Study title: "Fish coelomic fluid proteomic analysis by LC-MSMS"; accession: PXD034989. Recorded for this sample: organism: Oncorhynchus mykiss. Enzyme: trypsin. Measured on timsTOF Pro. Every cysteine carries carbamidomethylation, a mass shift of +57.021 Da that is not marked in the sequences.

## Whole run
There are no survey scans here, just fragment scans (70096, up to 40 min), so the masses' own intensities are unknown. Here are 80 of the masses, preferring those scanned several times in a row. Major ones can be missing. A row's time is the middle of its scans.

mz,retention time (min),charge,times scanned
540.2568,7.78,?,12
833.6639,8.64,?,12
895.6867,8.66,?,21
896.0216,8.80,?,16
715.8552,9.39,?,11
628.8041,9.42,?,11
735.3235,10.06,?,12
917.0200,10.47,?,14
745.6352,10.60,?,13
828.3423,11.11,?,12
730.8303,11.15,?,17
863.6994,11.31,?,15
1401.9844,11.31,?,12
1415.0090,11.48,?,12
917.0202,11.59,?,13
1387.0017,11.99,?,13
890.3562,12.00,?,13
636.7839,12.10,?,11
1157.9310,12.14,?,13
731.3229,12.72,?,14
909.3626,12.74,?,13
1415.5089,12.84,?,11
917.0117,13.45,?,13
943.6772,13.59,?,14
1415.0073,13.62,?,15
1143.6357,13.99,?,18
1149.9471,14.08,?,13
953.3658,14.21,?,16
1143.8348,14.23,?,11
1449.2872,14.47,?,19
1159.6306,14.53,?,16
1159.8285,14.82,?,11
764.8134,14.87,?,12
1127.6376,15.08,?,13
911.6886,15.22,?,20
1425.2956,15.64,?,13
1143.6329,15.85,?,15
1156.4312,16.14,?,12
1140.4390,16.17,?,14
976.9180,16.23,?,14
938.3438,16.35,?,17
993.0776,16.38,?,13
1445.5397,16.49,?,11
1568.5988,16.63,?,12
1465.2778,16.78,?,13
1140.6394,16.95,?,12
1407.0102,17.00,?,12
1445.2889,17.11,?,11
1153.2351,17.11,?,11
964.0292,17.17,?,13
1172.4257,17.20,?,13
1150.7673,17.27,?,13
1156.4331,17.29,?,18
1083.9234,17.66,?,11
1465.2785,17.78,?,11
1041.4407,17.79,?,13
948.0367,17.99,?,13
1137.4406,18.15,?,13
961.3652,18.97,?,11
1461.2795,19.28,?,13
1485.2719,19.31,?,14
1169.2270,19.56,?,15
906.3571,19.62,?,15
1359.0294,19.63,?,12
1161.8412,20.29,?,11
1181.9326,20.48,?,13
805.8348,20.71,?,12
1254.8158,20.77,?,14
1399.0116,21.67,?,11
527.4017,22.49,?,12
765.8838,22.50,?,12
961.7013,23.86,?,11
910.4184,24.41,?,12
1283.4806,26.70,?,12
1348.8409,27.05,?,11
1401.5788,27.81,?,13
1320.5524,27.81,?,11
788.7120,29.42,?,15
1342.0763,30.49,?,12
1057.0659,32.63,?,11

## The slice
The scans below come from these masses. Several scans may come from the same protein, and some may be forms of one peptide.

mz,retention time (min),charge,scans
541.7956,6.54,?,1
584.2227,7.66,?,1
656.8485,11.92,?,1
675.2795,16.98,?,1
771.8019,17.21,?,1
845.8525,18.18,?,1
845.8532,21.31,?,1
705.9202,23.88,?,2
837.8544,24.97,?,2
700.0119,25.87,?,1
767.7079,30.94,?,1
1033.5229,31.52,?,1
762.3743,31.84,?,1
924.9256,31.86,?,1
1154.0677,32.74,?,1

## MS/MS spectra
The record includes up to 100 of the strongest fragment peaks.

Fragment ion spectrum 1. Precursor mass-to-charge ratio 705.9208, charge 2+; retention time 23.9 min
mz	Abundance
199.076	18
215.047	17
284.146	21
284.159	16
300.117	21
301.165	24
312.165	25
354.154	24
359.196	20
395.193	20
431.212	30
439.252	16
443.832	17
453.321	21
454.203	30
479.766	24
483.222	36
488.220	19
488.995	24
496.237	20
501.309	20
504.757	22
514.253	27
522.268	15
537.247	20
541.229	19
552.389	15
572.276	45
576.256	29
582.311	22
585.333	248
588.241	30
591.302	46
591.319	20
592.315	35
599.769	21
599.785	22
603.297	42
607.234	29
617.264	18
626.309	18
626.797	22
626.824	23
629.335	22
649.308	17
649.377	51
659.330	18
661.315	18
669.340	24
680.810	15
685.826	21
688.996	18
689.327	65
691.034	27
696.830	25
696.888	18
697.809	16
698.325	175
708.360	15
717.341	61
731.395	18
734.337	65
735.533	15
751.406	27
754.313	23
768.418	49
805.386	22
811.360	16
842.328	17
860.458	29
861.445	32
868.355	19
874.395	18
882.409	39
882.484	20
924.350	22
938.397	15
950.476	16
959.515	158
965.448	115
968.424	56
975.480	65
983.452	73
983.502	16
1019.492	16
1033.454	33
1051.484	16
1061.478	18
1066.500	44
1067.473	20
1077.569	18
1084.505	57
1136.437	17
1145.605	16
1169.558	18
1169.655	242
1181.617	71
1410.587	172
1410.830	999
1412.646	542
Matched peaks: 501.309 [y5]; 731.395 [y7]; 860.458 [y8]; 959.515 [y9]; 1169.655 [y11]; 585.333 [y11 2+]; 649.377 [y12 2+]; 1410.830 [p]
Top hit: IKPIVEETVVAGR [99%]

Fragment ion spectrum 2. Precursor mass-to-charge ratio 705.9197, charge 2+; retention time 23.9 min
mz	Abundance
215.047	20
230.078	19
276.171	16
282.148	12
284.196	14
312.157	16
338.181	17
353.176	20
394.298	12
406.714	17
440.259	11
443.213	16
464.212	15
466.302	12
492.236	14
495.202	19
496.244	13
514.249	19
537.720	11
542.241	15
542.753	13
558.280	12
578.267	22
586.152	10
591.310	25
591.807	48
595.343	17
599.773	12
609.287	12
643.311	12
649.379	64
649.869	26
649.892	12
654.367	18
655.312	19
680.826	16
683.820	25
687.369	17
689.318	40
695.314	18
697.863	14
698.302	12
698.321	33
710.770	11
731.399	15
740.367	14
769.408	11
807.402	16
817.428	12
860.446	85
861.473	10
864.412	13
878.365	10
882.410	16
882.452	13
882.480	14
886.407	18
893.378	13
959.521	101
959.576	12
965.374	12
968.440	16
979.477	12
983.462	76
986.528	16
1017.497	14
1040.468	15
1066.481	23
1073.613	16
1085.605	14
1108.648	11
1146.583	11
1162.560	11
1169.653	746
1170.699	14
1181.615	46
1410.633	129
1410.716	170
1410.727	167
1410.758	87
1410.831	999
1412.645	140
Same precursor as scan 1 and at about the same time. The peaks in common include that scan's y7, y8, y9, y11 and y12 2+.
Matched peaks: 731.399 [y7]; 860.446 [y8]; 959.521 [y9]; 1169.653 [y11]; 649.379 [y12 2+]; 1108.648 [b10]; 1410.831 [p]
Top hit: IKPIVEETVVAGR [98%]

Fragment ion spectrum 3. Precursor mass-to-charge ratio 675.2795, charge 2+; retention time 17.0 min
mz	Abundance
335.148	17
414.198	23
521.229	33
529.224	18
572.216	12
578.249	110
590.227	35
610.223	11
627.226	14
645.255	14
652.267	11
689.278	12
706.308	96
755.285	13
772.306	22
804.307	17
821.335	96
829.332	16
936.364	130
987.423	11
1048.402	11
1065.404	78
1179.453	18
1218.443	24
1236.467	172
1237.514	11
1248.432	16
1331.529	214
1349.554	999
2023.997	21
Matched peaks: 335.148 [y2]; 521.229 [y3]; 578.249 [y4]; 706.308 [y5]; 821.335 [y6]; 936.364 [y7]; 1065.404 [y8]; 1179.453 [y9]; 590.227 [y9 2+]; 1236.467 [y10]; 414.198 [b4]; 529.224 [b5]; 772.306 [b7]; 829.332 [b8]; 689.278 [y5-NH3]; 804.307 [y6-NH3]; 610.223 [y10-NH3 2+]; 627.226 [b6-NH3]; 755.285 [b7-NH3]; 1349.554 [p]
Top hit: IGNEDDQGWCR [99%]

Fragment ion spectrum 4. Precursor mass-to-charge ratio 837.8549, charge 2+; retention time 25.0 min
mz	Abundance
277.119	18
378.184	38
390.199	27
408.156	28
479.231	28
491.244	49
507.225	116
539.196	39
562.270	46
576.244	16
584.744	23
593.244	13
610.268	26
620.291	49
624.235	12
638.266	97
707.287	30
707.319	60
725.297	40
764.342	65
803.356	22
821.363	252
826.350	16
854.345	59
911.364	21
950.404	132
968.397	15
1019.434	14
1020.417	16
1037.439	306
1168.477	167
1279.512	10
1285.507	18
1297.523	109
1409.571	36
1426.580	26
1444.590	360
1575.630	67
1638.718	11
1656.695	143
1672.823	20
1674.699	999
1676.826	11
Matched peaks: 390.199 [y3]; 491.244 [y4]; 620.291 [y5]; 707.319 [y6]; 764.342 [y7]; 821.363 [y8]; 950.404 [y9]; 1037.439 [y10]; 1168.477 [y11]; 584.744 [y11 2+]; 1297.523 [y12]; 1444.590 [y13]; 1575.630 [y14]; 378.184 [b3]; 507.225 [b4]; 638.266 [b5]; 725.297 [b6]; 854.345 [b7]; 911.364 [b8]; 1285.507 [b12]; 803.356 [y8-H2O]; 1019.434 [y10-H2O]; 1020.417 [y10-NH3]; 1279.512 [y12-H2O]; 1426.580 [y13-H2O]; 707.287 [b6-H2O]; 479.231 [a4]; 610.268 [a5]; 826.350 [a7]; 1674.699 [p]; 277.119 [internal FE]; 408.156 [internal MFE]; 539.196 [internal MFEM]
Top hit: VMFEMSEGGSETQDK [99%]

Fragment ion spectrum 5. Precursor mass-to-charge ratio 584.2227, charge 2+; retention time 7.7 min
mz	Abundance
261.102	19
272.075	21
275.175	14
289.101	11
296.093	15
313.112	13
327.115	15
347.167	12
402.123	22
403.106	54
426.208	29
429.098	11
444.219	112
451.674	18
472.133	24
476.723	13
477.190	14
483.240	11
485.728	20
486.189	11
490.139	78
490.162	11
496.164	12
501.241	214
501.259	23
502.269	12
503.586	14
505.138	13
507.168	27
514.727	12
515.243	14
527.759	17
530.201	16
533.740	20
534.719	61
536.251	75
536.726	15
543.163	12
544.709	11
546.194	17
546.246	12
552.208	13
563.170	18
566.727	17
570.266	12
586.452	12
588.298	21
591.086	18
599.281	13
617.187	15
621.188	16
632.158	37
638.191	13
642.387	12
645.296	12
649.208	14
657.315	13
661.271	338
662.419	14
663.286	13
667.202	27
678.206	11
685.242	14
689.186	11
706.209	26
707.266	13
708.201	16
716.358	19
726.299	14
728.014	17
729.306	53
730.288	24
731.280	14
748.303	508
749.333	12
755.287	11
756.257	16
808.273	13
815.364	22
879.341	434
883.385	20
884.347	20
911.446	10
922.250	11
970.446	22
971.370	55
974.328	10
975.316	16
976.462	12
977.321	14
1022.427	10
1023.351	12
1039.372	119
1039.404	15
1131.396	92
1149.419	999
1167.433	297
Matched peaks: 347.167 [y3]; 444.219 [y4]; 501.241 [y5]; 661.271 [y6]; 748.303 [y7]; 879.341 [y8]; 1039.372 [y9]; 507.168 [b4]; 667.202 [b5]; 426.208 [y4-H2O]; 730.288 [y7-H2O]; 731.280 [y7-NH3]; 402.123 [b3-H2O]; 403.106 [b3-NH3]; 490.139 [b4-NH3]; 706.209 [b6-H2O]; 975.316 [b9-H2O]; 261.102 [a2]; 1167.433 [p]
Top hit: QCMSCGPGDR [99%]

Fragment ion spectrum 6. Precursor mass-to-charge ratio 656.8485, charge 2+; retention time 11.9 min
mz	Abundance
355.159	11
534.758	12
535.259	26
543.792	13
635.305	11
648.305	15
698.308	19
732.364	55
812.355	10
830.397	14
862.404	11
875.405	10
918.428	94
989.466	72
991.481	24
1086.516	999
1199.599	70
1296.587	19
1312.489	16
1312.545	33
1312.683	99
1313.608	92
Matched peaks: 732.364 [y7]; 918.428 [y9]; 989.466 [y10]; 1086.516 [y11]; 1199.599 [y12]; 534.758 [y11-H2O 2+]; 1312.683 [p]; 355.159 [internal PAGE]
Top hit: ILPAGEGSQANQK [90%]

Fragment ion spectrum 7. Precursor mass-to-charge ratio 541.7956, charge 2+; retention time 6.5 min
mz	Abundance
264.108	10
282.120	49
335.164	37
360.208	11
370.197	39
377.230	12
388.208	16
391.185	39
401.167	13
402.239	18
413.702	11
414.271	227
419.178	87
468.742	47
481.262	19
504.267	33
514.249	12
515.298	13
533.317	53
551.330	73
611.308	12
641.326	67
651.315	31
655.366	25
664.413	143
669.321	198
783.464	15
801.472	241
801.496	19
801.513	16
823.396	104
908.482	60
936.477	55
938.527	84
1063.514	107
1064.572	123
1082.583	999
Matched peaks: 414.271 [y4]; 551.330 [y5]; 664.413 [y6]; 801.472 [y7]; 938.527 [y8]; 282.120 [b3]; 419.178 [b4]; 669.321 [b6]; 335.164 [b6 2+]; 823.396 [b8]; 936.477 [b9]; 468.742 [b9 2+]; 264.108 [b3-H2O]; 401.167 [b4-H2O]; 514.249 [b5-H2O]; 651.315 [b6-H2O]; 391.185 [a4]; 641.326 [a6]; 908.482 [a9]; 1082.583 [p]; 388.208 [internal HHI]
Top hit: SGHHIHPGIK [99%]

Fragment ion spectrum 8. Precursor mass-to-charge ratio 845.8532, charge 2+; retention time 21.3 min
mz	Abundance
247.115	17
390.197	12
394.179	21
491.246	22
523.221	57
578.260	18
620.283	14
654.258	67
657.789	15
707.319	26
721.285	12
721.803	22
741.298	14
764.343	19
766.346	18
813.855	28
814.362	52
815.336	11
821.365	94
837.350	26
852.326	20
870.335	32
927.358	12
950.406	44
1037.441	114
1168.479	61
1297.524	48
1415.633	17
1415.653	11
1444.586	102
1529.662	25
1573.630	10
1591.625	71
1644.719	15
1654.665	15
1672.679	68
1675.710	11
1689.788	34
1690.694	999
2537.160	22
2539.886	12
Relative to scan 4, this peptide measures about 16.00 Da heavier. Shared peaks include that scan's y6, y7, y8, y9, y10, y11, y12 and y13. Moved by the same mass: scan 4's b3 to 394.179, b4 to 523.221, b5 to 654.258, b6 to 741.298, b7 to 870.335.
Matched peaks: 390.197 [y3]; 491.246 [y4]; 620.283 [y5]; 707.319 [y6]; 764.343 [y7]; 821.365 [y8]; 950.406 [y9]; 1037.441 [y10]; 1168.479 [y11]; 1297.524 [y12]; 1444.586 [y13]; 1591.625 [y14]; 247.115 [b2]; 394.179 [b3]; 523.221 [b4]; 654.258 [b5]; 741.298 [b6]; 870.335 [b7]; 927.358 [b8]; 1573.630 [y14-H2O]; 852.326 [b7-H2O]; 813.855 [p-CH4SO 2+]; 1690.694 [p]; 814.362 [p-CH4SO 2+ M+1]
Top hit: VM[Oxidation]FEMSEGGSETQDK [99%]

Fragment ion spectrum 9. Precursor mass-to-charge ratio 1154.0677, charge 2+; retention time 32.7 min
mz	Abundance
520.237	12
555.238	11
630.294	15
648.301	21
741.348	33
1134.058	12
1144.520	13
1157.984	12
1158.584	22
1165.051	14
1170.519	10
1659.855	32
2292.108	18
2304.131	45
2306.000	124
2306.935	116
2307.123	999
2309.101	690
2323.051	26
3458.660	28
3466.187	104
Matched peaks: 1659.855 [y14]; 520.237 [b5]; 648.301 [b6]; 630.294 [b6-H2O]; 2307.123 [p]
Top hit: AVDFSQPQEAETQINNFIQK [60%]

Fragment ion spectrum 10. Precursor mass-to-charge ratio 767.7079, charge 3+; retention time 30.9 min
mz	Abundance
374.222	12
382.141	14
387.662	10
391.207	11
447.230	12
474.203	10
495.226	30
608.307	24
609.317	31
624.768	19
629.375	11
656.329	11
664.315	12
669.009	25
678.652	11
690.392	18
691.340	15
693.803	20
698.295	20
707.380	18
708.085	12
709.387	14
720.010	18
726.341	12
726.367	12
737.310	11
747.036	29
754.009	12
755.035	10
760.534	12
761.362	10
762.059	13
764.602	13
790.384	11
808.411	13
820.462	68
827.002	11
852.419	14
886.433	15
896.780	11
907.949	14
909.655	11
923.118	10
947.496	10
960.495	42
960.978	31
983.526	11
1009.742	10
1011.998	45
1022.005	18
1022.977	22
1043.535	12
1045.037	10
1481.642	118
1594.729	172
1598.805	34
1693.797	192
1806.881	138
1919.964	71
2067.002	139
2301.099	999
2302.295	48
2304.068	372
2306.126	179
Matched peaks: 387.662 [y6 2+]; 1481.642 [y13]; 1594.729 [y14]; 1693.797 [y15]; 1806.881 [y16]; 1919.964 [y17]; 2067.002 [y18]; 382.141 [b3]; 495.226 [b4]; 608.307 [b5]; 707.380 [b6]; 820.462 [b7]; 2301.099 [p]
Top hit: AYM[Oxidation]LLVLPHEGSSLHDMESR [90%]

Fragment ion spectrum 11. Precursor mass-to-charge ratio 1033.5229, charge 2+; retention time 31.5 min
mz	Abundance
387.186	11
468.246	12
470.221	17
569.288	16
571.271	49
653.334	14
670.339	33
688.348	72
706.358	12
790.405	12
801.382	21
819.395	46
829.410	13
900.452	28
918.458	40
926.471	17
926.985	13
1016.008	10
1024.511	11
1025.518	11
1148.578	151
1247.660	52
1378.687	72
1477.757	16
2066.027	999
Matched peaks: 468.246 [y4]; 569.288 [y5]; 706.358 [y6]; 1148.578 [y10]; 1247.660 [y11]; 1378.687 [y12]; 1477.757 [y13]; 926.471 [y17 2+]; 387.186 [b4]; 688.348 [b7]; 819.395 [b8]; 918.458 [b9]; 470.221 [b5-H2O]; 571.271 [b6-H2O]; 670.339 [b7-H2O]; 801.382 [b8-H2O]; 900.452 [b9-H2O]; 1024.511 [p-H2O 2+]; 2066.027 [p]
Top hit: VDATTTVMVPLMTHTGTYK [99%]

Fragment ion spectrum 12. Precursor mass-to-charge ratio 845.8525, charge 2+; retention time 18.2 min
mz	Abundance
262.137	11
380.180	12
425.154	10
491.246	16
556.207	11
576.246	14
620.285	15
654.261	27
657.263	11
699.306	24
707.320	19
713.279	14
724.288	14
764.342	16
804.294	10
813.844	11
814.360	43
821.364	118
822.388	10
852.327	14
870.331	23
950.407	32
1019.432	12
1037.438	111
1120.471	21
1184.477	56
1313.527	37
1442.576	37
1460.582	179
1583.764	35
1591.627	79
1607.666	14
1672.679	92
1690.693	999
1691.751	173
Same precursor as scan 8, but 3 min earlier. A modification may sit on another residue here, which would move the fragments between the two sites. Recurring here: scan 8's y4, y5, y6, y7, y8, y9, y10 and y14.
Matched peaks: 262.137 [y2]; 491.246 [y4]; 620.285 [y5]; 707.320 [y6]; 764.342 [y7]; 821.364 [y8]; 950.407 [y9]; 1037.438 [y10]; 1184.477 [y11]; 1313.527 [y12]; 657.263 [y12 2+]; 1460.582 [y13]; 1591.627 [y14]; 654.261 [b5]; 870.331 [b7]; 1019.432 [y10-H2O]; 1120.471 [y11-CH4SO]; 1442.576 [y13-H2O]; 852.327 [b7-H2O]; 1690.693 [p]
Top hit: VMFEM[Oxidation]SEGGSETQDK [99%]

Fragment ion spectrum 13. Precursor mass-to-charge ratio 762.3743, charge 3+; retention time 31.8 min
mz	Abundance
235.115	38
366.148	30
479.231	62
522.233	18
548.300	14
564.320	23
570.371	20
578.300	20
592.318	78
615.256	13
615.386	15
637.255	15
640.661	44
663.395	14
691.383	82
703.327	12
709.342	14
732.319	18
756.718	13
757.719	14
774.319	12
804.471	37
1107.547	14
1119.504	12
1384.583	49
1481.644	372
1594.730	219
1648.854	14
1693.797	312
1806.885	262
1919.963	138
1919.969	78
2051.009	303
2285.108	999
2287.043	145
Against scan 10, the neutral mass is about 16.00 Da lighter. The peaks in common include that scan's y13, y14, y15, y16 and y17. Shifted by that mass: scan 10's b3 to 366.148, b4 to 479.231, b5 to 592.318, b6 to 691.383, b7 to 804.471.
Matched peaks: 522.233 [y4]; 637.255 [y5]; 774.319 [y6]; 1384.583 [y12]; 1481.644 [y13]; 1594.730 [y14]; 1693.797 [y15]; 1806.885 [y16]; 1919.963 [y17]; 640.661 [y17 3+]; 2051.009 [y18]; 1107.547 [y19 2+]; 366.148 [b3]; 479.231 [b4]; 592.318 [b5]; 691.383 [b6]; 804.471 [b7]; 1648.854 [b15]; 732.319 [y13-H2O 2+]; 564.320 [a5]; 2285.108 [p]
Top hit: AYMLLVLPHEGSSLHDMESR [99%]

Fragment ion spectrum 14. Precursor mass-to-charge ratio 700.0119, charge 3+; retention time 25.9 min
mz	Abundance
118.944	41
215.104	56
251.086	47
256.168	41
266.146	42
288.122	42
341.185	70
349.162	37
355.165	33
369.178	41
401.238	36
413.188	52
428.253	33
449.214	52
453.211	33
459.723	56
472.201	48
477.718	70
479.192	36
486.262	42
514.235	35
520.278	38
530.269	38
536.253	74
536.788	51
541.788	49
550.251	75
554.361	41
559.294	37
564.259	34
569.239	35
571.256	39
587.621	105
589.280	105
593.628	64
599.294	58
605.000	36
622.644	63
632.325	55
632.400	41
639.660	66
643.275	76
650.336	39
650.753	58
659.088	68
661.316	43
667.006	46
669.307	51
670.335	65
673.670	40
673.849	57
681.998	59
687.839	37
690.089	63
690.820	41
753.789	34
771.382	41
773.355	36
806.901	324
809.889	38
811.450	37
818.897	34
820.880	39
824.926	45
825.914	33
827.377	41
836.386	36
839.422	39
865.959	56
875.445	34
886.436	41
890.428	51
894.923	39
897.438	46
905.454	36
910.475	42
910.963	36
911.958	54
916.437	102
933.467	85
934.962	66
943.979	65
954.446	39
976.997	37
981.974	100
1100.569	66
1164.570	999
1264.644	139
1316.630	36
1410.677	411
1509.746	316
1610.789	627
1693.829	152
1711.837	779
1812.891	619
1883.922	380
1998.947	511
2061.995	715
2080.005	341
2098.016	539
Matched peaks: 954.446 [y8]; 477.718 [y8 2+]; 1164.570 [y10]; 632.325 [y11 2+]; 1410.677 [y12]; 1509.746 [y13]; 1610.789 [y14]; 1711.837 [y15]; 1812.891 [y16]; 1883.922 [y17]; 1998.947 [y18]; 215.104 [b2]; 589.280 [b6]; 894.923 [b17 2+]; 1100.569 [y10-CH4SO]; 1693.829 [y15-H2O]; 933.467 [y17-H2O 2+]; 369.178 [b4-H2O]; 670.335 [b7-H2O]; 771.382 [b8-CH4SO]; 916.437 [b9-H2O]; 806.901 [b15-H2O 2+]; 2098.016 [p]
Top hit: VDATTTVM[Oxidation]VPLM[Oxidation]THTGTYK [99%]

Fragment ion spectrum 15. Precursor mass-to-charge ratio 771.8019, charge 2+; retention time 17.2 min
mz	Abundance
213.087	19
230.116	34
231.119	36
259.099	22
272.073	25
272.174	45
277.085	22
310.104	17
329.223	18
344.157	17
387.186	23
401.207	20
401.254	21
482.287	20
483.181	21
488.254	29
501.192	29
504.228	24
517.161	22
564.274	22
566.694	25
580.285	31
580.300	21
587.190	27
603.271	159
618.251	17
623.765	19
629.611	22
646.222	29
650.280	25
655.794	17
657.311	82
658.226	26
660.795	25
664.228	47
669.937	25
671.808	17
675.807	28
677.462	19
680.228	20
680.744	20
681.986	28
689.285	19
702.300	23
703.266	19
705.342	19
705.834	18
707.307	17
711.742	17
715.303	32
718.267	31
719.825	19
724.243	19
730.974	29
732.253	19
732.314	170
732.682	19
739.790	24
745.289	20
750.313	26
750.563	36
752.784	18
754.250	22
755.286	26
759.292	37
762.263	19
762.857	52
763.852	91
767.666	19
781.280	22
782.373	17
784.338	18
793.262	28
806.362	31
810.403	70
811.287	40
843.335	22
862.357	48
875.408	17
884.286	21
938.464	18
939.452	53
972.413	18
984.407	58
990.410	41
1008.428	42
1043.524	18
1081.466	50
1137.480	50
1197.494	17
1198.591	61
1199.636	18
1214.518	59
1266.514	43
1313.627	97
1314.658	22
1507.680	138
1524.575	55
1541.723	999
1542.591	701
Matched peaks: 272.174 [y2]; 401.207 [y3]; 488.254 [y4]; 603.271 [y5]; 732.314 [y6]; 1008.428 [y8]; 1137.480 [y9]; 1266.514 [y10]; 277.085 [b2]; 811.287 [b6]; 715.303 [y6-NH3]; 843.335 [y7-H2O]; 990.410 [y8-H2O]; 213.087 [b2-CH4SO]; 517.161 [b4-H2O]; 664.228 [b5-H2O]; 793.262 [b6-H2O]; 1542.591 [p]
Top hit: EM[Oxidation]EEFEEDSEPR [99%]

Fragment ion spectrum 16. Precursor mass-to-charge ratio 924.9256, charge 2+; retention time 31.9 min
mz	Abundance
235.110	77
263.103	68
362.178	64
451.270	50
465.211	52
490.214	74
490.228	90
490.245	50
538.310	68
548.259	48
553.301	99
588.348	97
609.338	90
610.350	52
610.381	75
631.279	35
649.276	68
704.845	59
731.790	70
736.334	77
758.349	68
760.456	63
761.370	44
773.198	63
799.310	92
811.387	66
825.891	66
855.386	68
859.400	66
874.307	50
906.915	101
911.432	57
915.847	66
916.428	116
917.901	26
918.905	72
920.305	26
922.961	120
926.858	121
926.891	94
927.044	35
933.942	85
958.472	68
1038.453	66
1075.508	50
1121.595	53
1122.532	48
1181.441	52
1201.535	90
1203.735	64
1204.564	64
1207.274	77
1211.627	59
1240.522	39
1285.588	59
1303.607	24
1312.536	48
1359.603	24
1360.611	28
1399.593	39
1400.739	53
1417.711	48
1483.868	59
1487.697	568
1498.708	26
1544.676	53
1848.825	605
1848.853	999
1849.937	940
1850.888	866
Matched peaks: 451.270 [y3]; 609.338 [y5]; 811.387 [y7]; 958.472 [y8]; 1201.535 [y10]; 1359.603 [y12]; 1487.697 [y13]; 263.103 [b2]; 362.178 [b3]; 490.228 [b4]; 1038.453 [b9]; 1240.522 [b11]; 1285.588 [y11-NH3]; 631.279 [b6-NH3]; 758.349 [b7-H2O]; 235.110 [a2]; 916.428 [p-NH3 2+]; 1848.853 [p]; 1360.611 [y12 M+1]
Top hit: DFVQGTQDFSDASYIR [99%]

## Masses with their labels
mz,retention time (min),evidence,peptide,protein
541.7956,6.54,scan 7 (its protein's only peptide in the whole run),SGHHIHPGIK,ahsg1 (rests on one peptide)
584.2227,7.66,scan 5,QCMSCGPGDR,Vasotocin (A0A060WVB7)
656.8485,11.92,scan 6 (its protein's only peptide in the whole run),ILPAGEGSQANQK,"DNA-directed RNA polymerases I, II, and III subunit RPABC2 (A0A8C7PU12) (rests on one peptide)"
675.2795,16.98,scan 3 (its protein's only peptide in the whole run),IGNEDDQGWCR,Protein kinase C and casein kinase substrate in neurons 2 (A0A8K9XHC8) (rests on one peptide)
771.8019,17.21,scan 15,EM[Oxidation]EEFEEDSEPR,45 kDa calcium-binding protein (A0A060XB83)
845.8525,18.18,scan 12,VMFEM[Oxidation]SEGGSETQDK,agt
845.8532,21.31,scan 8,VM[Oxidation]FEMSEGGSETQDK,agt
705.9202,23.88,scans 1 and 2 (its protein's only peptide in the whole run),IKPIVEETVVAGR,DNA helicase (A0A8C7QA37) (rests on one peptide)
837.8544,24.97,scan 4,VMFEMSEGGSETQDK,agt
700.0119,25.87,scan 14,VDATTTVM[Oxidation]VPLM[Oxidation]THTGTYK,agt
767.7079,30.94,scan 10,AYM[Oxidation]LLVLPHEGSSLHDMESR,agt
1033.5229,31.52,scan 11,VDATTTVMVPLMTHTGTYK,agt
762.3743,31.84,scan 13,AYMLLVLPHEGSSLHDMESR,agt
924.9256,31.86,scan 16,DFVQGTQDFSDASYIR,agt
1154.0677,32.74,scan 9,AVDFSQPQEAETQINNFIQK (uncertain),"agt, if the peptide is right"

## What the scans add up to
- Scans 4, 8, 10, 11, 12, 13, 14 and 16: 4 peptides of Angiotensinogen (agt, A0A8C7U5U0, Oncorhynchus mykiss). These scans cover residues 246-261, 328-346, 366-385 and 458-472 of its 511 residues. Scan 9 may belong here too.